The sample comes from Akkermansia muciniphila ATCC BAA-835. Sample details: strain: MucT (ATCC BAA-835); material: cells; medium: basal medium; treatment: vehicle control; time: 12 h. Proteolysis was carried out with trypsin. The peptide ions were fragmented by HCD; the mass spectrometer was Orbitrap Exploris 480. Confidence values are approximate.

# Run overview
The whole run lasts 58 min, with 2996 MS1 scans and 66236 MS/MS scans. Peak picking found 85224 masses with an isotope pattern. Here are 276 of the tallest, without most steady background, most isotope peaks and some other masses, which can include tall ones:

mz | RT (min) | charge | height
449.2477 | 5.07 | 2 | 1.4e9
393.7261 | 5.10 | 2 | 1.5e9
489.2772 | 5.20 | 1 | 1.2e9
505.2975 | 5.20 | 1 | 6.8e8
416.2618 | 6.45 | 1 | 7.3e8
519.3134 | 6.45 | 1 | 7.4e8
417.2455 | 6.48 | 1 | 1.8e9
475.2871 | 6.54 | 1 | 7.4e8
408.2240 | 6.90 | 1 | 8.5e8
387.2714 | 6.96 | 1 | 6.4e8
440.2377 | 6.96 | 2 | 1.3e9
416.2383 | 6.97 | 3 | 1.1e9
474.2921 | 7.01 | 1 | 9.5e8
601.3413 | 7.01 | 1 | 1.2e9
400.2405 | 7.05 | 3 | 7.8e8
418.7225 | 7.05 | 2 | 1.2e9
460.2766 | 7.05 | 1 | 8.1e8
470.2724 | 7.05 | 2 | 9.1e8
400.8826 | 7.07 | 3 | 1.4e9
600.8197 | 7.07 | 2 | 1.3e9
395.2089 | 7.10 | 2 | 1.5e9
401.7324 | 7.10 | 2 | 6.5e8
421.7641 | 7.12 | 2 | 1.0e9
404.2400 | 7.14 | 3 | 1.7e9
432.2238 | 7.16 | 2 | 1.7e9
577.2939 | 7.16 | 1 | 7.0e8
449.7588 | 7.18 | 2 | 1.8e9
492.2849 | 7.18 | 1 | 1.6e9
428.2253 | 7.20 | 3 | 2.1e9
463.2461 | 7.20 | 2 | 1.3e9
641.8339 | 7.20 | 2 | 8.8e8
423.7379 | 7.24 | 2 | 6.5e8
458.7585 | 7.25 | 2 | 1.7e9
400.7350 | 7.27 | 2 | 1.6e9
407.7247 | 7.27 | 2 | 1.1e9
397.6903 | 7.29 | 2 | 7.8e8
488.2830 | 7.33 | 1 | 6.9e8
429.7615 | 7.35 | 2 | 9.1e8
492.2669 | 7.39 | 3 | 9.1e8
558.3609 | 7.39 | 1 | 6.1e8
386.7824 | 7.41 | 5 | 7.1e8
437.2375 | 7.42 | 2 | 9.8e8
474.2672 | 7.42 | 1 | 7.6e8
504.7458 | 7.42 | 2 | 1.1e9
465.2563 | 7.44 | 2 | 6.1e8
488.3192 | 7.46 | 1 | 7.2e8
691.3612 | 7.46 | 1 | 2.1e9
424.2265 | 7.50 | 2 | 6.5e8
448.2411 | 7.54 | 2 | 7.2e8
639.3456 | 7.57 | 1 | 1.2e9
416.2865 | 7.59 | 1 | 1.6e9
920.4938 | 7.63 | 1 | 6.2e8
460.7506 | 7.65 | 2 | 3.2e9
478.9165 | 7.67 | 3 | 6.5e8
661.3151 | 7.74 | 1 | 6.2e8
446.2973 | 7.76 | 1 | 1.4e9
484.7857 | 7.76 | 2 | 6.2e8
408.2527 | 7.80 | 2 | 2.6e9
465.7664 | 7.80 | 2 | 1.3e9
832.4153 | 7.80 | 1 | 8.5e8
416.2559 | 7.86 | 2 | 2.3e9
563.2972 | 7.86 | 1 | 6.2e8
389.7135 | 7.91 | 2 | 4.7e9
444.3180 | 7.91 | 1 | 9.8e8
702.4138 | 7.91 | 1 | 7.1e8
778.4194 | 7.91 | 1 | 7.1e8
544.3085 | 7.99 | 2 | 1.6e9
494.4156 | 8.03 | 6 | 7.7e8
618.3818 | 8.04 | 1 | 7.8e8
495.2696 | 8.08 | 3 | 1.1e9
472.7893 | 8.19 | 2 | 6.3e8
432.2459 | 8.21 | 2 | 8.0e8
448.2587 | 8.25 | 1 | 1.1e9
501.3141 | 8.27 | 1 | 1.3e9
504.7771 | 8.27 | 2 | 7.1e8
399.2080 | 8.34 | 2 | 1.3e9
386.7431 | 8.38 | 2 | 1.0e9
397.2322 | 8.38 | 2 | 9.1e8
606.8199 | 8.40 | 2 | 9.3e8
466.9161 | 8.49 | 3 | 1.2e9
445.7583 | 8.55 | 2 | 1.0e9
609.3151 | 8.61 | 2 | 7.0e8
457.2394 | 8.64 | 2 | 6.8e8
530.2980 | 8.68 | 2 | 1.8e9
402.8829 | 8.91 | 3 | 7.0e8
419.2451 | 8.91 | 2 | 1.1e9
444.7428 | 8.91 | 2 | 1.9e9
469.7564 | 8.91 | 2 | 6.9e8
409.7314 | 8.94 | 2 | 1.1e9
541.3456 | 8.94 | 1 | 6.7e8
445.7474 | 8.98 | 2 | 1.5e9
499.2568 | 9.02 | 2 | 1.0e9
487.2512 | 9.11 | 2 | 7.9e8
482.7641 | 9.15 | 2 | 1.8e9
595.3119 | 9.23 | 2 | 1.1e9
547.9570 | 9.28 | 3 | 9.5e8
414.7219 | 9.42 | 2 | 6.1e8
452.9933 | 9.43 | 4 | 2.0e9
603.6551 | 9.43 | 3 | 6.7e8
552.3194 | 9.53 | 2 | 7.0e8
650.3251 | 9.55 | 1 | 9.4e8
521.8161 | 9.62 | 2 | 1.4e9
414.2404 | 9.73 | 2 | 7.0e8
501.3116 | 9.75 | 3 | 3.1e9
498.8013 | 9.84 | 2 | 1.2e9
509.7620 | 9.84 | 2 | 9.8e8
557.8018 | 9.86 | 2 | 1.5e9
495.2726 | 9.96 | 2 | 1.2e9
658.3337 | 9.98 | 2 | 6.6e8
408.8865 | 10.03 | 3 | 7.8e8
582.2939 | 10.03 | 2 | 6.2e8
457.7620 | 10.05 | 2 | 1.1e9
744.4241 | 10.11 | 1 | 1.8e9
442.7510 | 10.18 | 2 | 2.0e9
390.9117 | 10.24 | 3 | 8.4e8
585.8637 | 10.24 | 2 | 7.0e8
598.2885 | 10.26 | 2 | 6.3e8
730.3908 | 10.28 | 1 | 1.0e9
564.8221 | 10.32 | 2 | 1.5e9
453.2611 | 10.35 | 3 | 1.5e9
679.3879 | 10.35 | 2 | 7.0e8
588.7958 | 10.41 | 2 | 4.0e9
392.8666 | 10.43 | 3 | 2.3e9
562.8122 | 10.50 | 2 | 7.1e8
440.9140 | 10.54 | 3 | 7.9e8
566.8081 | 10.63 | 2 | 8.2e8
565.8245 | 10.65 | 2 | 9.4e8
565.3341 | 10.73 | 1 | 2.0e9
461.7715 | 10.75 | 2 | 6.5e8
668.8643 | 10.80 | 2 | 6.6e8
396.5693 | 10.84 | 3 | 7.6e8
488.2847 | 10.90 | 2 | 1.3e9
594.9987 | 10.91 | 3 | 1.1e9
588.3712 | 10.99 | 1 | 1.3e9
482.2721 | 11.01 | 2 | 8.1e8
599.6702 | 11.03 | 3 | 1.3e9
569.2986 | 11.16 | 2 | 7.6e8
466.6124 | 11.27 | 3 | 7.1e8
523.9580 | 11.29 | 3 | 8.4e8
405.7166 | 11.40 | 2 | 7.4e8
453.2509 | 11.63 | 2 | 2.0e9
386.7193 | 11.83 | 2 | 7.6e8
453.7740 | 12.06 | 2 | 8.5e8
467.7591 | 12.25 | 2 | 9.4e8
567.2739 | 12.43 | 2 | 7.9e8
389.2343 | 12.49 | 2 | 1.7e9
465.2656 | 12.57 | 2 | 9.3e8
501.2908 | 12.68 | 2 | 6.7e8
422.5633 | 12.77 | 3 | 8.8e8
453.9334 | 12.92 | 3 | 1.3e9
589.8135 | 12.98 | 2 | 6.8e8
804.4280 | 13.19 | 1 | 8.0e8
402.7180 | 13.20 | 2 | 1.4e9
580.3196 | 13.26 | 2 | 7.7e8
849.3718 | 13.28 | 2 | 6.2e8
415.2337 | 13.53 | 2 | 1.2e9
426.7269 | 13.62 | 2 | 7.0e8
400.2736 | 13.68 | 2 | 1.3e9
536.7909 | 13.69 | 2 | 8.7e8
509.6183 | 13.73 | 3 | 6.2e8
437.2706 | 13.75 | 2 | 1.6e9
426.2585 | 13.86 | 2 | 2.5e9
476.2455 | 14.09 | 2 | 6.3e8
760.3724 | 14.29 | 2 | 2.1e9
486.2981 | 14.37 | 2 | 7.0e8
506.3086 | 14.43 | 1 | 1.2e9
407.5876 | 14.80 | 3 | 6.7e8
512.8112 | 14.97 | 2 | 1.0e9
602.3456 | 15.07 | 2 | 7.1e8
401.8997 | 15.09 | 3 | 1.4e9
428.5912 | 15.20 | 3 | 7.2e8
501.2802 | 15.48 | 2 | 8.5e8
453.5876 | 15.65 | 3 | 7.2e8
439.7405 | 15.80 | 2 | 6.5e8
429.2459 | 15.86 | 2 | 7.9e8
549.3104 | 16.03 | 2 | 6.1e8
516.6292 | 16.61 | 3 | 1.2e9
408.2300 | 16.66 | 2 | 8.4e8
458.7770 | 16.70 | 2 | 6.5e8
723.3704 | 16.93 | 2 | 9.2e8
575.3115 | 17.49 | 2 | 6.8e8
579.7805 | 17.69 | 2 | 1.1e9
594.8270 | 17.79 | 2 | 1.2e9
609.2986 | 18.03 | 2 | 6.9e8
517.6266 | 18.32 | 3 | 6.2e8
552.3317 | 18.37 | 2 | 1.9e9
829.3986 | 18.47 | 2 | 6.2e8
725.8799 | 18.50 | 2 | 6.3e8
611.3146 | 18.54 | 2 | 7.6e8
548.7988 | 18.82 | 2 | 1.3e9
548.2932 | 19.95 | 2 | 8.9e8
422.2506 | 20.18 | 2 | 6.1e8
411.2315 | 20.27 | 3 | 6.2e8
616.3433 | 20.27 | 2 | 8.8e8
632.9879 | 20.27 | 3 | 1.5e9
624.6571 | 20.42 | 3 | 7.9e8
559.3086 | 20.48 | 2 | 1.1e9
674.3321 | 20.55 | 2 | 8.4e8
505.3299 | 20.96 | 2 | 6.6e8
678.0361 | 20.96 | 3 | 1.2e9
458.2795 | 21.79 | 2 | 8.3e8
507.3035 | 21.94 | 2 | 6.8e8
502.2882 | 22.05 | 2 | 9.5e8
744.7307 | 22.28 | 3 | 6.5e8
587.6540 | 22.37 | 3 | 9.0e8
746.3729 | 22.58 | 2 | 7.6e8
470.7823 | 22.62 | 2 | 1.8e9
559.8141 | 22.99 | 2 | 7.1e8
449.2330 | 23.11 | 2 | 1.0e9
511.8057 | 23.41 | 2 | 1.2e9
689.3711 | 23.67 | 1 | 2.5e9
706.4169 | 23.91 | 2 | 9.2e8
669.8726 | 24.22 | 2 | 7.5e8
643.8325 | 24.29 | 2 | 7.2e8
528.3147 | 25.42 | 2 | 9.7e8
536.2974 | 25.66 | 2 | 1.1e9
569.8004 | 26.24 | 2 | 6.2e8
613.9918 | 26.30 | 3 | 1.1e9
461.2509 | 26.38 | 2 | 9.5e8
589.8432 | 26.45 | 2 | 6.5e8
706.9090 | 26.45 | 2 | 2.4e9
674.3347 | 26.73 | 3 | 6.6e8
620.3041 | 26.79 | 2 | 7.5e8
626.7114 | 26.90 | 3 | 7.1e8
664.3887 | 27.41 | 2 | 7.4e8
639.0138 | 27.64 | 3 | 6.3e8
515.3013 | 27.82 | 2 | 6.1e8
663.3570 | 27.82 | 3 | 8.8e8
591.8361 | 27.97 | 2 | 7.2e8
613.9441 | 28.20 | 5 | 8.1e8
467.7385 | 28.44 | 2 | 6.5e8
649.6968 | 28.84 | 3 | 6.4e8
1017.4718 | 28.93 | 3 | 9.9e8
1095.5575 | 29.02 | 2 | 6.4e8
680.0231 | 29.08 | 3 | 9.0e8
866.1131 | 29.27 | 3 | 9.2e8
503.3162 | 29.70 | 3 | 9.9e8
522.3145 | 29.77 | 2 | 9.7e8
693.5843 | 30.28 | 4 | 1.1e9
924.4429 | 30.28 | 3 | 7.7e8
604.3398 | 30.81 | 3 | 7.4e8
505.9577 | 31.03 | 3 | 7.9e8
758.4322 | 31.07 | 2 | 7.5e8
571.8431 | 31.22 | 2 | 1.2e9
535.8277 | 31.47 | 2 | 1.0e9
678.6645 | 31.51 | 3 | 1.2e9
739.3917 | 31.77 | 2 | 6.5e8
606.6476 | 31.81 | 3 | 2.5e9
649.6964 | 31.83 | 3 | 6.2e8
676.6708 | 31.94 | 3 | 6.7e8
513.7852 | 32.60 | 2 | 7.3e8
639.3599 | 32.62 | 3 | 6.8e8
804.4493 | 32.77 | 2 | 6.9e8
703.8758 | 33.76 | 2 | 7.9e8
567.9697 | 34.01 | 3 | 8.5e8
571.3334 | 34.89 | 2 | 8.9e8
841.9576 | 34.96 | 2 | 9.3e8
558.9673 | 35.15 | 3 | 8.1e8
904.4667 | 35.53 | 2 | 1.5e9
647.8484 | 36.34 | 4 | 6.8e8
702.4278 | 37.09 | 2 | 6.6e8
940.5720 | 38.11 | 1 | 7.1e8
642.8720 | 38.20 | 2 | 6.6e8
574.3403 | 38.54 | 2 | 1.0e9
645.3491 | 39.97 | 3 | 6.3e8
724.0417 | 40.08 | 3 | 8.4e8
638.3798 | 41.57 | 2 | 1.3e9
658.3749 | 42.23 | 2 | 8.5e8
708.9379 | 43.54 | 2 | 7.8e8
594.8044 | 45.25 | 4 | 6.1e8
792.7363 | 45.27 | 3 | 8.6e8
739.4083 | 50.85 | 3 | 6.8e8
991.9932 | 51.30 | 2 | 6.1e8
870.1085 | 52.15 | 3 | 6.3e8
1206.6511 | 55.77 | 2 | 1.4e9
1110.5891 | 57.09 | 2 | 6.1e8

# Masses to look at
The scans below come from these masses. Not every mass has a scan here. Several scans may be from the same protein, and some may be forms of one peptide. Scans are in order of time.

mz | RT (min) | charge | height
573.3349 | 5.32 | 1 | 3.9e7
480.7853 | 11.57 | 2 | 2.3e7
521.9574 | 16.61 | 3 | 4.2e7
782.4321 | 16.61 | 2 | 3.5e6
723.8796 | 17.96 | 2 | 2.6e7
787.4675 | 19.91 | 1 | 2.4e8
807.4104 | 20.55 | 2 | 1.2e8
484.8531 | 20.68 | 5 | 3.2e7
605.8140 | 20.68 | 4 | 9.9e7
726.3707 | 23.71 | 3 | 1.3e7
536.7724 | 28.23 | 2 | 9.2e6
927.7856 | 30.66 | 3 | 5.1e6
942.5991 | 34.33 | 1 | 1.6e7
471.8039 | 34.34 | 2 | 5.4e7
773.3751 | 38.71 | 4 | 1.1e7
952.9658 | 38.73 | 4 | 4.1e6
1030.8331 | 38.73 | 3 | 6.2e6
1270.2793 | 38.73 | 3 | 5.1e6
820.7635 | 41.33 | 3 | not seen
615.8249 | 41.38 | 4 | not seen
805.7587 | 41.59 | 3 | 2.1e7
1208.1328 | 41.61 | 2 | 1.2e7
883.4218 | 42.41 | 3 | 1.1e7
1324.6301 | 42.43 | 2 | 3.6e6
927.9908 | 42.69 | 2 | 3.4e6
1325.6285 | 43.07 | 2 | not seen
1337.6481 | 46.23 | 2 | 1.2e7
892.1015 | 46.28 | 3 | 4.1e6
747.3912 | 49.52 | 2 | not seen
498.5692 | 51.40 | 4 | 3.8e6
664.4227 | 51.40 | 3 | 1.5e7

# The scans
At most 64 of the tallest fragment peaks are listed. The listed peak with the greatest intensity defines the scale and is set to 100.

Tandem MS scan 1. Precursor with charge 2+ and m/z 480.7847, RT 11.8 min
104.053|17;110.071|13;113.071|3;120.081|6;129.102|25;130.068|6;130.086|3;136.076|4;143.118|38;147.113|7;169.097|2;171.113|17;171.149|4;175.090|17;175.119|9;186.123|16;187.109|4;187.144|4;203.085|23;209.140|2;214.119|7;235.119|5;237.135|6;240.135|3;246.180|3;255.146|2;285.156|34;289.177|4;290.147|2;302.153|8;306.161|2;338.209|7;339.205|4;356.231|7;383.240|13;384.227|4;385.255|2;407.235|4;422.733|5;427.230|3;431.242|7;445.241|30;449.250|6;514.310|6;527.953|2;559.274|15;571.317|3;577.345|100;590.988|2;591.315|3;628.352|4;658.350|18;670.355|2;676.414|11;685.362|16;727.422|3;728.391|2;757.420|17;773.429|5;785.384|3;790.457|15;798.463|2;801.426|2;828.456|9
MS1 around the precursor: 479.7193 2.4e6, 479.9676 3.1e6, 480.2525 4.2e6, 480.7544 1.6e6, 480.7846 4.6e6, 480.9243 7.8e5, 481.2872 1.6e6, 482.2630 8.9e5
Best hit: GLNVPPHVK
Confidence: very strong, 99%
Could also be: -
Annotated peaks: 577.345: y5+, 143.118: a2+, 285.156: b3+, 129.102: y1-H2O+, 171.113: b2+, 186.123: internal NV-CO, 790.457: y7+, 110.071: imm(H), 383.240: y3+, 676.414: y6+, 147.113: y1+, 431.242: internal VPPH, 356.231: a4+, 214.119: internal NV, 237.135: internal HV, 773.429: y7-NH3+, 235.119: internal PH, 384.227: b4+, 289.177: y5++, 130.086: y1-NH3+, 246.180: y2+, 209.140: internal HV-CO
Probably co-isolated: MAVVNPGSGK [z=2] - 203.085: b2+, 302.153: b3+, 445.241: y5+, 658.350: y7+, 757.420: y8+, 828.456: y9+

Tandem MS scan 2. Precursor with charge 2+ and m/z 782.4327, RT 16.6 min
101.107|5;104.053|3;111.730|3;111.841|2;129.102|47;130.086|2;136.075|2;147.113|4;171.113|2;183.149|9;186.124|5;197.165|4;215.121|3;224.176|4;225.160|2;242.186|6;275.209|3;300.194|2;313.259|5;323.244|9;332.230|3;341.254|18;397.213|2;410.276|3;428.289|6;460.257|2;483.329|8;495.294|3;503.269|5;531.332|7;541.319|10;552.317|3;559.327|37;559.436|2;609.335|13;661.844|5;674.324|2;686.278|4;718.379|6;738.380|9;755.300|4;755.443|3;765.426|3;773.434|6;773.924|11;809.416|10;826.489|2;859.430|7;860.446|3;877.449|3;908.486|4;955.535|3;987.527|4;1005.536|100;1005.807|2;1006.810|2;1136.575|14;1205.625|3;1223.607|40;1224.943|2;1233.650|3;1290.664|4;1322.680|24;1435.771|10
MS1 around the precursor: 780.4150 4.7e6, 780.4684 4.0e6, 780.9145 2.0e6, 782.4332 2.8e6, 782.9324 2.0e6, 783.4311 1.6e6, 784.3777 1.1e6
Best hit: KLVSMPVAEGGYGKK
Confidence: very strong, 99%
Could also be: -
Annotated peaks: 1005.536: y10+, 129.102: y1-H2O+, 1223.607: y12+, 559.327: b5+, 1322.680: y13+, 341.254: b3+, 1136.575: y11+, 609.335: y6+, 773.924: p-NH3++, 809.416: y8+, 1435.771: y14+, 541.319: b5-H2O+, 323.244: b3-H2O+, 738.380: y7+, 531.332: a5+, 242.186: b2+, 428.289: b4+, 773.434: p-H2O++, 718.379: y14++, 101.107: a1+, 186.124: internal GK, 661.844: y13++, 313.259: a3+, 503.269: y10++, 224.176: b2-H2O+, 908.486: y9+, 987.527: y10-H2O+, 147.113: y1+, 332.230: y3+, 552.317: y5+, 955.535: b9+, 410.276: b4-H2O+, 495.294: y4+, 275.209: y2+, 755.443: b7+, 104.053: imm(M), 225.160: b2-NH3+, 136.075: imm(Y), 826.489: b8+, 171.113: internal VA, 130.086: y1-NH3+, 300.194: internal LVS

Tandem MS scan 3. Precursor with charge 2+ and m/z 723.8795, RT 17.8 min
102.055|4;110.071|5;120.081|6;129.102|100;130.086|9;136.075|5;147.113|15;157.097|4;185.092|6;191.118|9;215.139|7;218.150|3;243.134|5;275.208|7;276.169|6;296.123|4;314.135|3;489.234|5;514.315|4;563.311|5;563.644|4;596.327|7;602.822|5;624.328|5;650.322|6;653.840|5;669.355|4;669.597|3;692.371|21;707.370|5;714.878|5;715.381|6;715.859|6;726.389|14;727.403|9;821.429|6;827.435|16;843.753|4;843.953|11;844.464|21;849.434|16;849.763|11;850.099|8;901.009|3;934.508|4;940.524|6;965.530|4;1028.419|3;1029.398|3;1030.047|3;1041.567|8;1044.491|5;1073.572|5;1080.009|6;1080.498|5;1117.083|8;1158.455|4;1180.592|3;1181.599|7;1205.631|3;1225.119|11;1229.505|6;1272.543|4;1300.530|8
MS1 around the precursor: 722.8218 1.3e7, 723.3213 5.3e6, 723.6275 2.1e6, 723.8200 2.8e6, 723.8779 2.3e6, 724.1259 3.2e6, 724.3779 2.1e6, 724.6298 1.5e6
Best hit: ELYTITPDKNPR
Confidence: strong, 90%
Could also be: -
Annotated peaks: 827.435: y7+, 726.389: y6+, 1041.567: y9+, 215.139: a2+, 940.524: y8+, 715.381: p-NH3++, 243.134: b2+, 714.878: p-H2O++, 602.822: y10++, 136.075: imm(Y), 489.234: b4-H2O+, 514.315: y4+, 102.055: a1+

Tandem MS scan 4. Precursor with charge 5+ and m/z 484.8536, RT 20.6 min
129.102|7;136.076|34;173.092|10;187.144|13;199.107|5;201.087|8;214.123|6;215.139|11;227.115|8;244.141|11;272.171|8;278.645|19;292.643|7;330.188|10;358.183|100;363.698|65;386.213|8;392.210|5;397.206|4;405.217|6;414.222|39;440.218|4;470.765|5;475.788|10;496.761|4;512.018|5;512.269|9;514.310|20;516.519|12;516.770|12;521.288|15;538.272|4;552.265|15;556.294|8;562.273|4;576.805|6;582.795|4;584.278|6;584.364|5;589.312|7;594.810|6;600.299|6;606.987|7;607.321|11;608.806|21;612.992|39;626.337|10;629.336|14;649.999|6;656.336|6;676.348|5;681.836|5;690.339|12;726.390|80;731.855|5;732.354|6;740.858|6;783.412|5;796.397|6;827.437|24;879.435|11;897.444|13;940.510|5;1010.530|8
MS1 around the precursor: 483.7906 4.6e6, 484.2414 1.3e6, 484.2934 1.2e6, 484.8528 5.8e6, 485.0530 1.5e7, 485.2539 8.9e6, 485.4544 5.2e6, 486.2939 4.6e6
Against scan 3, the neutral mass is about 973.49 Da heavier. Recurring here: that scan's y4+, y6+ and y7+.
Best hit: SRNPEAYRELYTITPDKNPR
Confidence: very strong, 99%
Could also be: -
Annotated peaks: 358.183: b3+, 726.390: y6+, 363.698: y6++, 612.992: y15+++, 414.222: y7++, 136.076: imm(Y), 827.437: y7+, 608.806: b10++, 514.310: y4+, 552.265: b9++, 521.288: y9++, 629.336: y5+, 187.144: internal TI-CO, 690.339: b11++, 244.141: b2+, 215.139: internal TI, 173.092: internal EA-CO, 330.188: a3+, 227.115: b2-NH3+, 201.087: internal EA, 272.171: y2+, 386.213: y3+, 292.643: b5++, 589.312: y14+++, 740.858: b12++, 405.217: y7-H2O++, 600.299: b10-NH3++, 732.354: b12-NH3++, 584.278: b5+, 199.107: internal TP, 731.855: b12-H2O++, 470.765: y8++

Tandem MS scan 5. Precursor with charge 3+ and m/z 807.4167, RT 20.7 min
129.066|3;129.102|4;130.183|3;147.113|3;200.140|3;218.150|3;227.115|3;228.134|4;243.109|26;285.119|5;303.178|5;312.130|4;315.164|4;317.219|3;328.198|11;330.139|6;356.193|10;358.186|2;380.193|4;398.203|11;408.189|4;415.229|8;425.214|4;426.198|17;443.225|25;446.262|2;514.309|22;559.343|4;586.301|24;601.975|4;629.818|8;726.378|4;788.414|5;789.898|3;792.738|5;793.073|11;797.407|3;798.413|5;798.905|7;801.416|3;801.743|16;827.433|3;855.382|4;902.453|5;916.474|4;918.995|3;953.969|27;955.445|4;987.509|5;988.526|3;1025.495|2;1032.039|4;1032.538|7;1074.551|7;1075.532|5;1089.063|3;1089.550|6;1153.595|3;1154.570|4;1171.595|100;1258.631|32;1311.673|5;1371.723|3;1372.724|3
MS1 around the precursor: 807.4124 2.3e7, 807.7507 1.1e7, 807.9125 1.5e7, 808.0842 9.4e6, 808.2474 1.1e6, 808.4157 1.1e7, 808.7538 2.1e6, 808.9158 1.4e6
Same neutral mass as scan 4, at another charge and at about the same time. The peaks in common include that scan's b3+, y4+, y6+ and y7+.
Best hit: SRNPEAYRELYTITPDKNPR
Confidence: strong, 90%
Could also be: -
Annotated peaks: 953.969: b16++, 514.309: y4+, 801.743: p-NH3+++, 1032.538: y17++ iso1, 788.414: b13-H2O++, 726.378: y6+, 1032.039: y17++, 1089.063: y18++, 797.407: b13++, 918.995: y15++, 801.416: p-H2O+++, 827.433: y7+, 227.115: b2-NH3+, 358.186: b3+
Probably co-isolated: GANLSPSAQNDLEVAK [z=2] - 129.066: b2+, 147.113: y1+, 218.150: y2+, 243.109: b3+, 317.219: y3+, 356.193: b4+, 443.225: b5+, 446.262: y4+, 559.343: y5+, 916.474: y8+, 987.509: y9+, 1074.551: y10+, 1171.595: y11+, 1258.631: y12+, 1371.723: y13+

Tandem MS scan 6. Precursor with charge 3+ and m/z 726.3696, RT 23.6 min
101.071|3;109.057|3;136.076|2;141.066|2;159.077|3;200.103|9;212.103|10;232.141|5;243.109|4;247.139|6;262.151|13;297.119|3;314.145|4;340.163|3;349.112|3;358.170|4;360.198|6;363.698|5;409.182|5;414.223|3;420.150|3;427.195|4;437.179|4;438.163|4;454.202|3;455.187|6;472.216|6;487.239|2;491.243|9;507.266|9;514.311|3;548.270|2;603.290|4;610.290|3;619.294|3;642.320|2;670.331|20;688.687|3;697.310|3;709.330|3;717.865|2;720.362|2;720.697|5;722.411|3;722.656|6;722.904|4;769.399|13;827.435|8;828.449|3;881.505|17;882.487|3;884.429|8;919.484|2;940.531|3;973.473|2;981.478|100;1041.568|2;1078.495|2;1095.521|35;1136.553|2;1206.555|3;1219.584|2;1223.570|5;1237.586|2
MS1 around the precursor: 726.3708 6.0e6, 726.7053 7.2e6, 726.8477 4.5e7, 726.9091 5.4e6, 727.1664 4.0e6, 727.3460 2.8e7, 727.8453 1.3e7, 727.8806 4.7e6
Against scan 4, the neutral mass is about 243.14 Da lighter. The peaks in common include scan 4's y4+, y6++, y7+ and y7++. Shifted by that mass, divided by the ion's charge: scan 4's b10++ to 487.239 (b8++ here), b12++ to 619.294 (b10++ here).
Best hit: NPEAYRELYTITPDKNPR
Confidence: strong, 90%
Could also be: -
Annotated peaks: 212.103: b2+, 827.435: y7+, 363.698: y6++, 720.697: p-NH3+++, 610.290: b10-H2O++, 514.311: y4+, 414.223: y7++, 619.294: b10++, 940.531: y8+, 720.362: p-H2O+++, 136.076: imm(Y), 1237.586: b10+, 973.473: b8+, 1041.568: y9+, 1136.553: b9+, 1219.584: b10-H2O+, 487.239: b8++
Probably co-isolated: GTAQNPDVYFQGR [z=2] - 159.077: b2+, 232.141: y2+, 358.170: b4+, 360.198: y3+, 472.216: b5+, 507.266: y4+, 670.331: y5+, 769.399: y6+, 884.429: y7+, 981.478: y8+, 1095.521: y9+

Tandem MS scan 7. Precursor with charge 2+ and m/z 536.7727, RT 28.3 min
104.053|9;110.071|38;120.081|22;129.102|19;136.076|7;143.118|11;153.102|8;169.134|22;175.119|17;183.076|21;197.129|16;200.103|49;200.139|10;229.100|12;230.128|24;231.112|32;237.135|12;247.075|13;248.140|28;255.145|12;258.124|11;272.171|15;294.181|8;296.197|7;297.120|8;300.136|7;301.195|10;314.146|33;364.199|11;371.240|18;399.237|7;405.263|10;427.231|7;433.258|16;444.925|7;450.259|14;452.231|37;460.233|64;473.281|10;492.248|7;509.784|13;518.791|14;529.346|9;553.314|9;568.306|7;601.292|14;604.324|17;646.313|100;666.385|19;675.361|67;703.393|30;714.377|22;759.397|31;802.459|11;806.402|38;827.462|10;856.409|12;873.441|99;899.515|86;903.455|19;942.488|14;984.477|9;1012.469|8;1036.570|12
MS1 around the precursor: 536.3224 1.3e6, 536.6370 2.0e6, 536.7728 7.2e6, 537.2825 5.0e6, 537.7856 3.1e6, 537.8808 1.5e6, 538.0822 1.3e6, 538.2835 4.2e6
Best hit: AQNLWGMPR
Confidence: very strong, 99%
Could also be: -
Annotated peaks: 646.313: y5+, 873.441: y7+, 460.233: y4+, 200.103: b2+, 314.146: b3+, 759.397: y6+, 183.076: b2-NH3+, 175.119: y1+, 272.171: y2+, 255.145: y2-NH3+, 856.409: y7-NH3+, 104.053: imm(M), 984.477: y8-NH3+, 297.120: b3-NH3+, 399.237: a4+, 427.231: b4+
Probably co-isolated: GIPMAMINAR [z=2] - 473.281: y4+, 604.324: y5+, 675.361: y6+, 806.402: y7+, 903.455: y8+

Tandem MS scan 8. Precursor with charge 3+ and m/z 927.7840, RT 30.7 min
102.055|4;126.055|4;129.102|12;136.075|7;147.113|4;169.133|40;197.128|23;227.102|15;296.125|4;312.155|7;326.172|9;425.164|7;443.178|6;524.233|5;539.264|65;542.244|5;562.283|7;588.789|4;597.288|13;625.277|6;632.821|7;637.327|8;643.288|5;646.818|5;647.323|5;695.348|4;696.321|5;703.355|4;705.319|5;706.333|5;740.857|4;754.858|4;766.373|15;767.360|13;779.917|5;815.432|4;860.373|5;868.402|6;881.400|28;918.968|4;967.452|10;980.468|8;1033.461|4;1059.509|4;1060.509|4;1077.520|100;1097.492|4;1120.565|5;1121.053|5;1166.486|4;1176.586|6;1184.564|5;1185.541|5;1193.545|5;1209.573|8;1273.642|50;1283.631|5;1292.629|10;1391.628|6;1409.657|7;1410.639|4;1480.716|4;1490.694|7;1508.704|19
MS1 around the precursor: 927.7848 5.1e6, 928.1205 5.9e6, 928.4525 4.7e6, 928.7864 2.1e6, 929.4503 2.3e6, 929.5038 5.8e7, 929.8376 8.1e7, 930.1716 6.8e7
Best hit: ESPEVTVSMHSPAGVPVPVDGFSQEAK
Confidence: very strong, 99%
Could also be: -
Annotated peaks: 1077.520: y10+, 539.264: y10++, 1273.642: y12+, 169.133: internal VP-CO, 881.400: y8+, 197.128: internal VP, 1508.704: b15+, 766.373: y7+, 227.102: internal PE, 129.102: y1-H2O+, 326.172: internal PEV, 637.327: y12++, 980.468: y9+, 1209.573: b24-NH3++, 425.164: b4-H2O+, 1490.694: b15-H2O+, 312.155: internal PVD, 562.283: y5+, 625.277: b6-H2O+, 443.178: b4+, 1176.586: y11+, 1391.628: b14-H2O+, 705.319: b14++, 542.244: b5+, 1120.565: y22++, 696.321: b14-H2O++, 524.233: b5-H2O+, 643.288: b6+, 1480.716: a15+, 147.113: y1+, 1097.492: b10+, 754.858: b15++, 102.055: a1+, 296.125: b3-H2O+, 1060.509: y10-H2O+ iso1, 1059.509: y10-H2O+

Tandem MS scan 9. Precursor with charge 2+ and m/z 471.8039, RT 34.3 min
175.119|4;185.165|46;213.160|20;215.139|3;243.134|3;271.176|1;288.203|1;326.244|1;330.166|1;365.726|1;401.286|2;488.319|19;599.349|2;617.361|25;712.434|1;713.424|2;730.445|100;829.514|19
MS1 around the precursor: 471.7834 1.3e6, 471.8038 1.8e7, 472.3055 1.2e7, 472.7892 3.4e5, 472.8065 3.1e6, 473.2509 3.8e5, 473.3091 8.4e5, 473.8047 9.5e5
Best hit: IVLESLLR
Confidence: very strong, 99%
Could also be: -
Annotated peaks: 730.445: y6+, 185.165: a2+, 617.361: y5+, 213.160: b2+, 488.319: y4+, 829.514: y7+, 175.119: y1+, 243.134: internal LE, 215.139: internal LE-CO, 599.349: y5-H2O+, 713.424: y6-NH3+, 401.286: y3+, 712.434: y6-H2O+, 326.244: b3+, 288.203: y2+, 271.176: y2-NH3+, 365.726: y6++, 330.166: internal LES

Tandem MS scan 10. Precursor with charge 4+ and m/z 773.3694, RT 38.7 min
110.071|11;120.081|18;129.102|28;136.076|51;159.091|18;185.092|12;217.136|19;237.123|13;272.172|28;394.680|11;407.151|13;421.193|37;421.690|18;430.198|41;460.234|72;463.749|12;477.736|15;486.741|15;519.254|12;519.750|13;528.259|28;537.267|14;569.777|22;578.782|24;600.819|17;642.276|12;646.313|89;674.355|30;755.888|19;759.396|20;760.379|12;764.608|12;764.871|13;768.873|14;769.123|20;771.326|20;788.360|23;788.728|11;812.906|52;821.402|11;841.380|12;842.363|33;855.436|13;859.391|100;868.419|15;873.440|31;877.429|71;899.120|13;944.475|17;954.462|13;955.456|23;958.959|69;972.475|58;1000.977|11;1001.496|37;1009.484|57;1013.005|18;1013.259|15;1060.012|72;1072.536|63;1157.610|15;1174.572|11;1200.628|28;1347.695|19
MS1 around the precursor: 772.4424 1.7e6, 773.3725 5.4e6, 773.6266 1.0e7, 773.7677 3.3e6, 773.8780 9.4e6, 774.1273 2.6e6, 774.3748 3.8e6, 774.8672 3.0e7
Against scan 7, the neutral mass is about 2017.92 Da heavier. The peaks in common include that scan's y2+, y4+, y5+, y6+ and y7+.
Best hit: QTGRSEEAITTYENYFKAQNLWGMPR
Confidence: strong, 90%
Could also be: -
Annotated peaks: 859.391: b8+, 646.313: y5+, 460.234: y4+, 1060.012: y17++, 877.429: y14++, 958.959: y15++, 1072.536: y9+, 972.475: b9+, 1009.484: y16++, 812.906: y13++, 136.076: imm(Y), 430.198: b8++, 421.193: b8-H2O++, 1001.496: y8+, 842.363: b8-NH3+, 873.440: y7+, 674.355: y11++, 528.259: b10-H2O++, 272.172: y2+, 1200.628: y10+, 578.782: b11-H2O++, 788.360: b7+, 955.456: b9-NH3+, 771.326: b7-NH3+, 759.396: y6+, 769.123: p-NH3++++, 755.888: y12++, 1347.695: y11+, 159.091: imm(W), 421.690: b8-NH3++, 120.081: imm(F), 944.475: a9+, 600.819: y10++, 477.736: b9-H2O++, 868.419: y14-H2O++, 486.741: b9++, 537.267: b10++, 768.873: p-H2O++++, 954.462: y24+++, 841.380: b8-H2O+, 1000.977: b17-H2O++, 394.680: b7++, 1174.572: b11+

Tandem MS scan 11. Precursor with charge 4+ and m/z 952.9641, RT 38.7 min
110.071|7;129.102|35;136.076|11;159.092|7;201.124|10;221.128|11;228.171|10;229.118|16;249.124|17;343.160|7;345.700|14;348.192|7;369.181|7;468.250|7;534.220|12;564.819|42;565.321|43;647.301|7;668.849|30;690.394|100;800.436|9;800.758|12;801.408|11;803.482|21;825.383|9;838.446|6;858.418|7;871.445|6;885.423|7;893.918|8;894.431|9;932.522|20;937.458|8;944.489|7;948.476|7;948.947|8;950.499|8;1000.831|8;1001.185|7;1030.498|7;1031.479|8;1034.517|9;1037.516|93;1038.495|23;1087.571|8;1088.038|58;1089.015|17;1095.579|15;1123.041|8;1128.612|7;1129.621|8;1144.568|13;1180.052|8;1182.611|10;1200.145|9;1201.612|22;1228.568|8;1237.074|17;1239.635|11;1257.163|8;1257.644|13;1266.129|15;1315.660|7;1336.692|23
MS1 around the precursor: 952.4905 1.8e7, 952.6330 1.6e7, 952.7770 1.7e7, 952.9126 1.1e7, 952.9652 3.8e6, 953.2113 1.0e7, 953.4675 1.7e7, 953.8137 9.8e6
Best hit: NC[Propionamide]DGLKVTEKDVDNLASWNANNPGSYEIPFTVAR
Confidence: very weak, 35%
Could also be: -
Annotated peaks: 690.394: y6+, 668.849: y12++, 1038.495: y19-H2O++, 1336.692: y12+, 803.482: y7+, 932.522: y8+, 1237.074: b22++, 1095.579: y9+, 345.700: y6++, 534.220: internal PGSYE, 136.076: imm(Y), 801.408: b7+, 1239.635: y11+, 1182.611: y10+, 1228.568: b22-NH3++, 1123.041: b20++, 1180.052: b21++, 937.458: b17++, 1031.479: b9+, 893.918: b16++, 885.423: b8-NH3+, 348.192: internal FTV, 858.418: b15++, 647.301: internal PGSYEI, 343.160: internal DNL, 948.476: p-H2O++++, 1030.498: b18++, 159.092: imm(W)

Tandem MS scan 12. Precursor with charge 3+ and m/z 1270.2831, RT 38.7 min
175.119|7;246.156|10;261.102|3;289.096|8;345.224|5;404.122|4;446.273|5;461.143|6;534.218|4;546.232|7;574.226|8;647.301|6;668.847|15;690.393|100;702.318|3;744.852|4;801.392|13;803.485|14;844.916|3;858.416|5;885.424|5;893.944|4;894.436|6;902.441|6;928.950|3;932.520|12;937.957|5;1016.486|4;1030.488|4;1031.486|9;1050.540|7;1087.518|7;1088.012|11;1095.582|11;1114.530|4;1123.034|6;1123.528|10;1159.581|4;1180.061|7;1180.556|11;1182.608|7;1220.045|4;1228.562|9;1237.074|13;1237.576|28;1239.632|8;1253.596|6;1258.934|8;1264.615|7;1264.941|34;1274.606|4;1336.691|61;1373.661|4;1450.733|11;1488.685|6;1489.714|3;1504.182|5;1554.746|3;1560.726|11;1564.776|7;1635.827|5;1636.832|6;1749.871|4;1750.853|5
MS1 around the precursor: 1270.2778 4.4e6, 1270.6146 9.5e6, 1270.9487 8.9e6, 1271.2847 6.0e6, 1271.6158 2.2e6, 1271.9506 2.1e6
Best hit: NC[Propionamide]DGLKVTEKDVDNLASWNANNPGSYEIPFTVAR
Confidence: moderate, 75%
Could also be: -
Annotated peaks: 690.393: y6+, 1336.691: y12+, 1237.576: b22++ iso1, 668.847: y12++, 803.485: y7+, 1237.074: b22++, 801.392: b7+, 932.520: y8+, 1180.556: b21++ iso1, 1095.582: y9+, 1450.733: y13+, 1088.012: b19++ iso1, 246.156: y2+, 1123.528: b20++ iso1, 1031.486: b9+, 1228.562: b22-NH3++, 289.096: b2+, 1239.632: y11+, 574.226: b5+, 175.119: y1+, 546.232: a5+, 1182.608: y10+, 1564.776: y14+, 1180.061: b21++, 1264.615: p-NH3+++, 1087.518: b19++, 902.441: b8+, 1123.034: b20++, 1488.685: b13+, 647.301: internal PGSYEI, 1636.832: y15+ iso1, 461.143: b4+, 345.224: y3+, 446.273: y4+, 885.424: b8-NH3+, 858.416: b15++, 1635.827: y15+, 1749.871: y16+, 893.944: b16++, 534.218: internal PGSYE, 1373.661: b12+, 1030.488: b18++, 1114.530: b20-NH3++, 1274.606: b11+, 744.852: b13++, 404.122: b3+, 1159.581: b10+, 261.102: a2+, 702.318: b6+, 928.950: b17-NH3++

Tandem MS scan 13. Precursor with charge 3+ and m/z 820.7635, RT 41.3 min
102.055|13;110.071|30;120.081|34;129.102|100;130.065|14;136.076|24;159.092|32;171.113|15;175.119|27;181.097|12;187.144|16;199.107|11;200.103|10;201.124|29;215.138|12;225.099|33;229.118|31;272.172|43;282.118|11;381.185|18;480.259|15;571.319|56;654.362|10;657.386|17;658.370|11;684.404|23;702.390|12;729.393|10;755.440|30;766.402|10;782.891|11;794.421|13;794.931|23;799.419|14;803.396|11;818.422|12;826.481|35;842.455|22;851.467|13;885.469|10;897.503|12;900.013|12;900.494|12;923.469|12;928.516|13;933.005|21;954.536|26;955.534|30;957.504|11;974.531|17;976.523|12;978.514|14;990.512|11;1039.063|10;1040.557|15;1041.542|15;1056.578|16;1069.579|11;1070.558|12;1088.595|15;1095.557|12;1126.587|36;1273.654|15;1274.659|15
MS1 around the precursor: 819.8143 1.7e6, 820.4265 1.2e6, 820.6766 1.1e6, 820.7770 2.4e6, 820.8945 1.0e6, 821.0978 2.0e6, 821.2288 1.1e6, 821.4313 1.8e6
Best hit: SHGVVGKFVEFFGDGAAALPLADR
Confidence: very strong, 99%
Could also be: -
Annotated peaks: 571.319: y5+, 1126.587: y12+, 826.481: y8+, 120.081: imm(F), 225.099: b2+, 110.071: imm(H), 755.440: y7+, 955.534: y10+ iso1, 175.119: y1+, 954.536: y10+, 684.404: y6+, 381.185: b4+, 1274.659: y13+ iso1, 1041.542: b21-H2O++, 480.259: b5+, 1040.557: b10+, 1273.654: y13+, 102.055: imm(E), 794.421: b8-H2O+, 181.097: y3++, 897.503: y9+, 282.118: b3+, 1069.579: y11+, 200.103: internal GAA

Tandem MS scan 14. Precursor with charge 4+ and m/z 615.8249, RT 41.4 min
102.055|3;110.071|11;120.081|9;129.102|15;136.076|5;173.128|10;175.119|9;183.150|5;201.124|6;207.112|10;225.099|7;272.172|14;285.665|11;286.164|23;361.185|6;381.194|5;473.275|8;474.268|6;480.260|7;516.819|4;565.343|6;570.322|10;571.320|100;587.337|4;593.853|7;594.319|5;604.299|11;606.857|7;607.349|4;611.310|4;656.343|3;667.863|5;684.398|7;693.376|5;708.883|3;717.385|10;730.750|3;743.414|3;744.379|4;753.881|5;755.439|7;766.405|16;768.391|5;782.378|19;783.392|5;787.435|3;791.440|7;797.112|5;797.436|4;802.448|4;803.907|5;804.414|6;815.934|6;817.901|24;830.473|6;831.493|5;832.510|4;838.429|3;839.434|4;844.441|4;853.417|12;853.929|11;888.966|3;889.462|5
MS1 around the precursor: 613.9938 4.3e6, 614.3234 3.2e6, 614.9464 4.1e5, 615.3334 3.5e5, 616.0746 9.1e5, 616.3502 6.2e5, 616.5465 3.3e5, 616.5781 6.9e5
Same neutral mass as scan 13, at another charge and at about the same time. Shared peaks include that scan's b2+, b4+, b5+, y1+, y5+, y6+ and y7+.
Best hit: SHGVVGKFVEFFGDGAAALPLADR
Confidence: very strong, 99%
Could also be: -
Annotated peaks: 571.320: y5+, 817.901: b16++, 286.164: y5++, 782.378: b15++, 853.417: b17++, 110.071: imm(H), 120.081: imm(F), 175.119: y1+, 480.260: b5+, 755.439: y7+, 225.099: b2+, 684.398: y6+, 361.185: y3+, 474.268: y4+, 753.881: b14++, 594.319: b11++, 889.462: y17-H2O++, 381.194: b4+, 611.310: p-H2O++++, 102.055: imm(E)

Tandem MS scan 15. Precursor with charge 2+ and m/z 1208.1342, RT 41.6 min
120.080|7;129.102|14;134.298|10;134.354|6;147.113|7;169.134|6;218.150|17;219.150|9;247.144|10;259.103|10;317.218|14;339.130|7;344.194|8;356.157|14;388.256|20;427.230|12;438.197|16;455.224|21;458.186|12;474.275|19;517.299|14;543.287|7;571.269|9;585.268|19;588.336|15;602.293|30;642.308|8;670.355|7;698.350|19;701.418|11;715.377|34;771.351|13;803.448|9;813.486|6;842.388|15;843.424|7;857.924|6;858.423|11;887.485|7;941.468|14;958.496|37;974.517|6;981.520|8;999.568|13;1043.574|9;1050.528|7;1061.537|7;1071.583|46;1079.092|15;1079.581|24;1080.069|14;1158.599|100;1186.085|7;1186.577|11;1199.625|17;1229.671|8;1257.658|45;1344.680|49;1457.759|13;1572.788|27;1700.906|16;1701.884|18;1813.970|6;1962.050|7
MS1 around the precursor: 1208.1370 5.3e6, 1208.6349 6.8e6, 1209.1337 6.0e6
Best hit: SGNPVFLKDIWPSSGEIAEAVAK
Confidence: weak, 50%
Could also be: SGNPVFLKDLWPSSGEIAEAVAK (weak, 50%)
Annotated peaks (best match): 1158.599: y12+, 1344.680: y13+, 1071.583: b10+, 1257.658: b11+, 958.496: b9+, 715.377: b7+, 602.293: b6+, 1572.788: y15+, 455.224: b5+, 388.256: y4+, 698.350: b7-NH3+, 585.268: b6-NH3+, 1199.625: p-NH3++, 218.150: y2+, 438.197: b5-NH3+, 588.336: y6+, 1079.092: y20++, 941.468: b9-NH3+, 356.157: b4+, 517.299: y5+, 129.102: y1-H2O+, 317.218: y3+, 1457.759: y14+, 427.230: a5+, 458.186: internal PSSGE, 858.423: b16++ iso1, 701.418: y7+, 247.144: internal VF, 259.103: b3+, 219.150: internal VF-CO, 571.269: internal PSSGEI, 1229.671: a11+, 344.194: internal PVF, 120.080: imm(F), 1061.537: y11+, 887.485: y9+, 339.130: b4-NH3+, 147.113: y1+, 1813.970: y17+, 857.924: b16++, 974.517: y10+

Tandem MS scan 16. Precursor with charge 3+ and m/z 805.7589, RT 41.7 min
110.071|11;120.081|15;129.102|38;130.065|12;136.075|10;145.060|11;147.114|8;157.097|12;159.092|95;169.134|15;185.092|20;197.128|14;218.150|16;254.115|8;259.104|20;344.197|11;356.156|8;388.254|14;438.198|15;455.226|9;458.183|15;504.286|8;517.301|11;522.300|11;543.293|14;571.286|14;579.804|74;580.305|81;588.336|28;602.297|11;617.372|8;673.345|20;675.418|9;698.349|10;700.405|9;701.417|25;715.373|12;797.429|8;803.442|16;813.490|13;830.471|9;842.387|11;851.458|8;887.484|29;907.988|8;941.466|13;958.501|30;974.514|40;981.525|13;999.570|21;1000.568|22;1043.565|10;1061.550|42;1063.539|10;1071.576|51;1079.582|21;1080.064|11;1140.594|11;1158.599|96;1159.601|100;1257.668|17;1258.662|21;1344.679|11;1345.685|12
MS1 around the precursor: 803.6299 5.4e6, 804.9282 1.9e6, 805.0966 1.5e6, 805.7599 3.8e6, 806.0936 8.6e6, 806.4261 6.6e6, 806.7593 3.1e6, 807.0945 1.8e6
Best hit: SGNPVFLKDIWPSSGEIAEAVAK
Confidence: weak, 50%
Could also be: SGNPVFLKDLWPSSGEIAEAVAK (weak, 50%)
Annotated peaks (best match): 1159.601: y12+ iso1, 1158.599: y12+, 159.092: imm(W), 580.305: y12++ iso1, 579.804: y12++, 1071.576: b10+, 1061.550: y11+, 974.514: y10+, 129.102: y1-H2O+, 958.501: b9+, 887.484: y9+, 588.336: y6+, 701.417: y7+, 1258.662: b11+ iso1, 259.104: b3+, 185.092: internal PS, 1257.668: b11+, 218.150: y2+, 120.081: imm(F), 438.198: b5-NH3+, 169.134: internal PV-CO, 543.293: internal KDIW, 388.254: y4+, 197.128: internal PV, 571.286: y12-NH3++, 941.466: b9-NH3+, 715.373: b7+, 157.097: internal PS-CO, 1345.685: y13+ iso1, 517.301: y5+, 145.060: b2+, 602.297: b6+, 1344.679: y13+, 1140.594: y12-H2O+, 344.197: internal PVF, 698.349: b7-NH3+, 830.471: y8+, 455.226: b5+, 700.405: internal PVFLKD, 356.156: b4+, 147.114: y1+

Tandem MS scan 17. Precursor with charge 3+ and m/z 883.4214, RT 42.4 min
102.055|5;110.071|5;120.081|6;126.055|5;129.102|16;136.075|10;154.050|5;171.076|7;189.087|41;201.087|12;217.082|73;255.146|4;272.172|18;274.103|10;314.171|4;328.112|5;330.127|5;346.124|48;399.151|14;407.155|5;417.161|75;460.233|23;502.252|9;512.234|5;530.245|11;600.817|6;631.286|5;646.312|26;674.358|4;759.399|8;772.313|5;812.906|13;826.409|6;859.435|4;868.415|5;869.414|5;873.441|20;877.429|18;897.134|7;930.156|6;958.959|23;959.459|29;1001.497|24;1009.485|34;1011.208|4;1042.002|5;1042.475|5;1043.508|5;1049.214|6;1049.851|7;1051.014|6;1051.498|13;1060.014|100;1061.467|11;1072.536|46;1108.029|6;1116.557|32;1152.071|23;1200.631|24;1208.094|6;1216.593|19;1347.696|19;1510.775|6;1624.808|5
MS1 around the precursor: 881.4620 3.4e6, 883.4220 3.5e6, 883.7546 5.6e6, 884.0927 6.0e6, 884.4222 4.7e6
Relative to scan 10, this peptide measures about 442.21 Da lighter. The peaks in common include scan 10's y10++, y11+, y11++, y13++, y14++, y15++, y16++ and y17++.
Best hit: SEEAITTYENYFKAQNLWGMPR
Confidence: very strong, 99%
Could also be: -
Annotated peaks: 1060.014: y17++, 417.161: b4+, 217.082: b2+, 346.124: b3+, 1072.536: y9+, 189.087: a2+, 1009.485: y16++, 1116.557: y18++, 959.459: y15++ iso1, 646.312: y5+, 1001.497: y8+, 1200.631: y10+, 1152.071: y19++, 460.233: y4+, 958.959: y15++, 873.441: y7+, 1347.696: y11+, 1216.593: y20++, 877.429: y14++, 272.172: y2+, 399.151: b4-H2O+, 1051.498: y17-NH3++, 812.906: y13++, 201.087: internal EA, 530.245: b5+, 136.075: imm(Y), 502.252: a5+, 759.399: y6+, 600.817: y10++, 120.081: imm(F), 1510.775: y12+, 1108.029: y18-NH3++, 407.155: internal YEN, 330.127: internal EEA, 102.055: imm(E), 512.234: b5-H2O+, 328.112: b3-H2O+, 1624.808: y13+, 868.415: y14-H2O++, 674.358: y11++, 255.146: y2-NH3+, 314.171: internal EAI

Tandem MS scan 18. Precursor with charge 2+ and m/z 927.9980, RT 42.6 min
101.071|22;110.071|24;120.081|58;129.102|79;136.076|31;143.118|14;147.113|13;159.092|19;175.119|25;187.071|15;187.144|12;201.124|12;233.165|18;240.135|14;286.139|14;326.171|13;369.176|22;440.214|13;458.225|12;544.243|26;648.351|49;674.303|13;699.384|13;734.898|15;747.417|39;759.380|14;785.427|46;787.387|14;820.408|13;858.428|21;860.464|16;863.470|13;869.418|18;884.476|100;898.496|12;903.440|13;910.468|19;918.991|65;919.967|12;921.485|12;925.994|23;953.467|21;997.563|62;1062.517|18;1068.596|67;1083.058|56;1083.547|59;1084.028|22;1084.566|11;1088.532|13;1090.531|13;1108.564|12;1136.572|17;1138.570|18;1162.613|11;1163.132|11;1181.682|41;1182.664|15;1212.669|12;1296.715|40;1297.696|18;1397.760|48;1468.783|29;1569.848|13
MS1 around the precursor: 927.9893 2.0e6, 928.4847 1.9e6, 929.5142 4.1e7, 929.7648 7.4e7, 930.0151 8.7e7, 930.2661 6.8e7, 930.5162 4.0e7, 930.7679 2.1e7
Best hit: EGVTATDLALHVTQMLR
Confidence: strong, 90%
Could also be: -
Annotated peaks: 884.476: y7+, 1068.596: y9+, 918.991: p-H2O++, 997.563: y8+, 648.351: y5+, 1397.760: y12+, 785.427: y14++, 1181.682: y10+, 1296.715: y11+, 747.417: y6+, 1468.783: y13+, 175.119: y1+, 110.071: imm(H), 101.071: imm(Q), 369.176: b4-H2O+, 858.428: b9+, 734.898: y13++, 187.071: b2+, 787.387: b8+, 286.139: b3+, 699.384: y12++, 1569.848: y14+, 674.303: b7+, 440.214: b5-H2O+, 863.470: y16++, 458.225: b5+, 1108.564: b11+, 201.124: internal VT

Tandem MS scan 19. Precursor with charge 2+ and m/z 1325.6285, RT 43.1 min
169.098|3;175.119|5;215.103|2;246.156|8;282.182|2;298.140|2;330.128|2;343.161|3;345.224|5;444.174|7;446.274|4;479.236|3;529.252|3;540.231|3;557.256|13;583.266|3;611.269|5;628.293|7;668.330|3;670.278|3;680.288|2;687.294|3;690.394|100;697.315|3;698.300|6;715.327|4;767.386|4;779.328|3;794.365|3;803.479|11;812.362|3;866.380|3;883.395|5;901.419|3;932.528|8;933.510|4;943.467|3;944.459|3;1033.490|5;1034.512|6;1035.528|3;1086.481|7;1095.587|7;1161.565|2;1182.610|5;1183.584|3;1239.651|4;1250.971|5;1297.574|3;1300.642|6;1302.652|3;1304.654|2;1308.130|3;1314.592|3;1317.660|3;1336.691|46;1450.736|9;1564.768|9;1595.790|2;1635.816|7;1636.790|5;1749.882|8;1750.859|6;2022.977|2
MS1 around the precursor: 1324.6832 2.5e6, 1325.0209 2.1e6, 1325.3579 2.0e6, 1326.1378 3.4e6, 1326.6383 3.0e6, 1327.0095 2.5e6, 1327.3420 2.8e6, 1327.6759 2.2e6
Best hit: DVDNLASWNANNPGSYEIPFTVAR
Confidence: very strong, 99%
Could also be: -
Annotated peaks: 690.394: y6+, 1336.691: y12+, 557.256: b5+, 803.479: y7+, 1450.736: y13+, 1564.768: y14+, 932.528: y8+, 1749.882: y16+, 246.156: y2+, 1635.816: y15+, 444.174: b4+, 628.293: b6+, 1095.587: y9+, 1086.481: b10+, 698.300: b7-NH3+, 883.395: b8-H2O+, 175.119: y1+, 345.224: y3+, 611.269: b6-NH3+, 1182.610: y10+, 446.274: y4+, 715.327: b7+, 1239.651: y11+, 1314.592: b12+, 901.419: b8+, 343.161: internal DNL, 697.315: b7-H2O+, 540.231: b5-NH3+, 2022.977: y18+, 215.103: b2+, 330.128: b3+

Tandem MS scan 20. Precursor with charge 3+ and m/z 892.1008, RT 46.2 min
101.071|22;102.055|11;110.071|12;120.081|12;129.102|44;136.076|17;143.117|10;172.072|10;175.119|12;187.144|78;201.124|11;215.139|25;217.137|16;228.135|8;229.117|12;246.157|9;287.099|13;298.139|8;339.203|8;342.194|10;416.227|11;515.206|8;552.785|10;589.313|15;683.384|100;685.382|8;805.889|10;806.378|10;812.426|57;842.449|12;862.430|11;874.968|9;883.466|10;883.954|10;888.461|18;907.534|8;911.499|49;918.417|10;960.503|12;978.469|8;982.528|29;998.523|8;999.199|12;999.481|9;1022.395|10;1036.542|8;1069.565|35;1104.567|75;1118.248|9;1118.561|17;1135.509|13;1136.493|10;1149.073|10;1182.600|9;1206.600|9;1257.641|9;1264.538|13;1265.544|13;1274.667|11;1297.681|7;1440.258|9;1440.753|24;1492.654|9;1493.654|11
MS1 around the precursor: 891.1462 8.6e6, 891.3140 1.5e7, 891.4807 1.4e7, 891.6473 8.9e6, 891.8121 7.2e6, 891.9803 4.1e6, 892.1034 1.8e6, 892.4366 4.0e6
Best hit: NGDLDYTDQLELDLSAVEPAVSGPR
Confidence: very strong, 99%
Could also be: -
Annotated peaks: 683.384: y7+, 812.426: y8+, 911.499: y9+, 1069.565: y11+, 982.528: y10+, 101.071: imm(Q), 136.076: imm(Y), 1265.544: b11+ iso1, 1264.538: b11+, 1135.509: b10+, 287.099: b3+, 175.119: y1+, 1493.654: b13+ iso1, 102.055: imm(E), 416.227: y4+, 342.194: y7++, 172.072: b2+, 1022.395: b9+, 1492.654: b13+, 515.206: b5+, 298.139: internal EPA, 1297.681: y13+

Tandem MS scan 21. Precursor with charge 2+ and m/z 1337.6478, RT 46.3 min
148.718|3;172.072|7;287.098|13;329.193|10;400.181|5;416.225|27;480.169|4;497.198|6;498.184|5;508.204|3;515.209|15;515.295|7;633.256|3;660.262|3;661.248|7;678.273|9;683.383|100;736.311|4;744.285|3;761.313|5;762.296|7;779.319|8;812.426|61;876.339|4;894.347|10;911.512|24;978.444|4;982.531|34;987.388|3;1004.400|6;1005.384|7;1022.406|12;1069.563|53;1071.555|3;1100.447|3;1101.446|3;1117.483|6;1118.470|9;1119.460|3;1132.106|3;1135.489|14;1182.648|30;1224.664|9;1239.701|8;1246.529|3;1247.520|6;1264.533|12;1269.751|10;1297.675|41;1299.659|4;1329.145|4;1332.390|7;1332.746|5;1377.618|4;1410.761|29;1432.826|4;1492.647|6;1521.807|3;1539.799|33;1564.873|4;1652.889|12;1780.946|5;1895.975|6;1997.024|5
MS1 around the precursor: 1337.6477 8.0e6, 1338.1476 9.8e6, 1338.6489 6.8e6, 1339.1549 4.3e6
The same neutral mass as scan 20, at another charge and at about the same time. Recurring here: that scan's b11+, b13+, y4+, y7+, y8+, y10+, y11+ and y13+.
Best hit: NGDLDYTDQLELDLSAVEPAVSGPR
Confidence: very strong, 99%
Could also be: -
Annotated peaks: 683.383: y7+, 812.426: y8+, 1069.563: y11+, 1297.675: y13+, 982.531: y10+, 1539.799: y15+, 1182.648: y12+, 1410.761: y14+, 416.225: y4+, 515.209: b5+, 1135.489: b10+, 287.098: b3+, 1652.889: y16+, 1022.406: b9+, 1264.533: b11+, 894.347: b8+, 329.193: y3+, 678.273: b6+, 1118.470: b10-NH3+, 779.319: b7+, 762.296: b7-NH3+, 1005.384: b9-NH3+, 515.295: y5+, 661.248: b6-NH3+, 172.072: b2+, 497.198: b5-H2O+, 1492.647: b13+, 1117.483: b10-H2O+, 1004.400: b9-H2O+, 1895.975: y18+, 498.184: b5-NH3+, 400.181: b4+, 1997.024: y19+, 761.313: b7-H2O+, 1780.946: y17+, 1377.618: b12+, 876.339: b8-H2O+, 660.262: b6-H2O+, 1246.529: b11-H2O+, 508.204: internal YTDQ

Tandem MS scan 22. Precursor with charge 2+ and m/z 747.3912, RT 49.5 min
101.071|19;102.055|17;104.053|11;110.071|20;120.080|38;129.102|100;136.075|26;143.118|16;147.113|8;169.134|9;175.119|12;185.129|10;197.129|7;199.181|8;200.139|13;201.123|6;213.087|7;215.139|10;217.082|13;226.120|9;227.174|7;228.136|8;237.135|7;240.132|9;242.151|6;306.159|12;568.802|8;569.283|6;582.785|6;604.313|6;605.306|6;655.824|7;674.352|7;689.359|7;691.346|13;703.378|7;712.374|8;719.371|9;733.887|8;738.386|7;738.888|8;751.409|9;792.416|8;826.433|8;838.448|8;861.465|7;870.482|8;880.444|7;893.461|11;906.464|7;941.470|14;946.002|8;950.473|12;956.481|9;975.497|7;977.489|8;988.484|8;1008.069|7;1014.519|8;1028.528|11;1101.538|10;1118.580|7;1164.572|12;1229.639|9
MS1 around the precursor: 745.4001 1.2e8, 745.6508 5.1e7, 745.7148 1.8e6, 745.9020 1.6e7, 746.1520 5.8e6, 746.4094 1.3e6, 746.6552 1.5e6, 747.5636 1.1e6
Best hit: KLAGM[Oxidation]PAAEGGYGKK
Confidence: very weak, 35%
Could also be: -
Annotated peaks: 129.102: y1-H2O+, 136.075: imm(Y), 102.055: imm(E), 104.053: imm(M), 147.113: y1+, 738.888: p-NH3++, 977.489: y10+, 674.352: b14++, 738.386: y7+, 880.444: y9+

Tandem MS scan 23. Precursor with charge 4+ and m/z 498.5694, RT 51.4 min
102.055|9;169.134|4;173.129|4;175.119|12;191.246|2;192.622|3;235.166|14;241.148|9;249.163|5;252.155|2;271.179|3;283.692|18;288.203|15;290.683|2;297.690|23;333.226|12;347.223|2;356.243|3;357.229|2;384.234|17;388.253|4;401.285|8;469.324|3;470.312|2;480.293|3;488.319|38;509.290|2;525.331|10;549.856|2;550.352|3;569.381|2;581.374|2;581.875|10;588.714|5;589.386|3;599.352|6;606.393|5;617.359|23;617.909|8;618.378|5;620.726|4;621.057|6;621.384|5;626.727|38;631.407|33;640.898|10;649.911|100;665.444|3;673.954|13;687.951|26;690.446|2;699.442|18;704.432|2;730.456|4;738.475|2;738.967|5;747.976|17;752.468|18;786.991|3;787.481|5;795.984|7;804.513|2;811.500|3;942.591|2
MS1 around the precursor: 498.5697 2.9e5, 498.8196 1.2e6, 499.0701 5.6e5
Compared with scan 9, the neutral mass is about 1048.66 Da heavier. Recurring here: that scan's y1+, y2+, y3+, y4+, y5+ and y6+.
Best hit: LNRLPVSIRIVLESLLR
Confidence: very strong, 99%
Could also be: -
Annotated peaks: 649.911: y11++, 626.727: y16+++, 488.319: y4+, 631.407: b11++, 687.951: b12++, 617.359: y5+, 297.690: b5++, 699.442: y12++, 752.468: b13++, 384.234: b3+, 747.976: y13++, 288.203: y2+, 175.119: y1+, 640.898: y11-H2O++, 581.875: b10++, 525.331: b9++, 102.055: imm(E), 401.285: y3+, 795.984: b14++, 599.352: y5-H2O+, 606.393: y10++, 588.714: y15+++, 249.163: b4++, 738.967: y13-H2O++, 787.481: b14-NH3++, 730.456: y6+, 388.253: b10+++, 480.293: b4-NH3+, 786.991: b14-H2O++, 811.500: y7-H2O+, 356.243: a3+, 192.622: b3++, 271.179: y2-NH3+, 690.446: y12-H2O++, 549.856: y9++, 942.591: y8+, 470.312: y4-H2O+, 804.513: y14++, 347.223: b6++

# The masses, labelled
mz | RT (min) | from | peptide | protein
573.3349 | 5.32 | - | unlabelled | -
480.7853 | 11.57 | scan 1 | GLNVPPHVK | Aconitate hydratase (B2UQK1)
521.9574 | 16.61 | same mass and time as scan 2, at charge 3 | KLVSMPVAEGGYGKK | Aconitate hydratase (B2UQK1)
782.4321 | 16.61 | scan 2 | KLVSMPVAEGGYGKK | Aconitate hydratase (B2UQK1)
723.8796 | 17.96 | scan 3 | ELYTITPDKNPR | Aconitate hydratase (B2UQK1)
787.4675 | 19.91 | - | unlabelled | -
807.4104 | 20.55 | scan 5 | SRNPEAYRELYTITPDKNPR | Aconitate hydratase (B2UQK1)
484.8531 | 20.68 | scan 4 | SRNPEAYRELYTITPDKNPR | Aconitate hydratase (B2UQK1)
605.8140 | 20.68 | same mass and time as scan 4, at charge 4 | SRNPEAYRELYTITPDKNPR | Aconitate hydratase (B2UQK1)
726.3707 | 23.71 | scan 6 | NPEAYRELYTITPDKNPR | Aconitate hydratase (B2UQK1)
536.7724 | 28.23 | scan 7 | AQNLWGMPR | Aconitate hydratase (B2UQK1)
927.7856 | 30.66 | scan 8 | ESPEVTVSMHSPAGVPVPVDGFSQEAK | Aconitate hydratase (B2UQK1)
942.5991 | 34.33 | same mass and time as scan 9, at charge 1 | IVLESLLR | Aconitate hydratase (B2UQK1)
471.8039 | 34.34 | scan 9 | IVLESLLR | Aconitate hydratase (B2UQK1)
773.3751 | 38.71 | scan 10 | QTGRSEEAITTYENYFKAQNLWGMPR | Aconitate hydratase (B2UQK1)
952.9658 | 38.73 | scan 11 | NC[Propionamide]DGLKVTEKDVDNLASWNANNPGSYEIPFTVAR (only a guess) | Aconitate hydratase (B2UQK1), if the peptide is right
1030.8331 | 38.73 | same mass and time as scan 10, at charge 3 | QTGRSEEAITTYENYFKAQNLWGMPR | Aconitate hydratase (B2UQK1)
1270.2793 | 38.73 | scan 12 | NC[Propionamide]DGLKVTEKDVDNLASWNANNPGSYEIPFTVAR (uncertain) | Aconitate hydratase (B2UQK1), if the peptide is right
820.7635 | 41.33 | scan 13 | SHGVVGKFVEFFGDGAAALPLADR | Aconitate hydratase (B2UQK1)
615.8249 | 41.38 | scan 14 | SHGVVGKFVEFFGDGAAALPLADR | Aconitate hydratase (B2UQK1)
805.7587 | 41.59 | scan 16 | SGNPVFLKDIWPSSGEIAEAVAK (I or L uncertain) | Aconitate hydratase (B2UQK1)
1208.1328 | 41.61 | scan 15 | SGNPVFLKDIWPSSGEIAEAVAK (I or L uncertain) | Aconitate hydratase (B2UQK1)
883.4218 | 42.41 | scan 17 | SEEAITTYENYFKAQNLWGMPR | Aconitate hydratase (B2UQK1)
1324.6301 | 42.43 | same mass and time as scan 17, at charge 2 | SEEAITTYENYFKAQNLWGMPR | Aconitate hydratase (B2UQK1)
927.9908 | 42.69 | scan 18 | EGVTATDLALHVTQMLR | Aconitate hydratase (B2UQK1)
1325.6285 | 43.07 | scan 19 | DVDNLASWNANNPGSYEIPFTVAR | Aconitate hydratase (B2UQK1)
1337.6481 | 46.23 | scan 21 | NGDLDYTDQLELDLSAVEPAVSGPR | Aconitate hydratase (B2UQK1)
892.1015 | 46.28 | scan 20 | NGDLDYTDQLELDLSAVEPAVSGPR | Aconitate hydratase (B2UQK1)
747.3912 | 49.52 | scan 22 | KLAGM[Oxidation]PAAEGGYGKK (only a guess) | a variant or close relative of Aconitate hydratase (B2UQK1), if the peptide is right
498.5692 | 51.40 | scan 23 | LNRLPVSIRIVLESLLR | Aconitate hydratase (B2UQK1)
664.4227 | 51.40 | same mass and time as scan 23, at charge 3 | LNRLPVSIRIVLESLLR | Aconitate hydratase (B2UQK1)

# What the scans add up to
- Scans 1, 2, 3, 4, 5, 6, 7, 8, 9, 10, 13, 14, 15, 16, 17, 18, 19, 20, 21 and 23: 16 peptides of Aconitate hydratase (Amuc_0904, B2UQK1). These scans cover residues 33-49, 60-83, 254-294, 323-373, 390-431, 468-476 and 588-630 of its 917 residues. Scans 11, 12 and 22 may belong here too.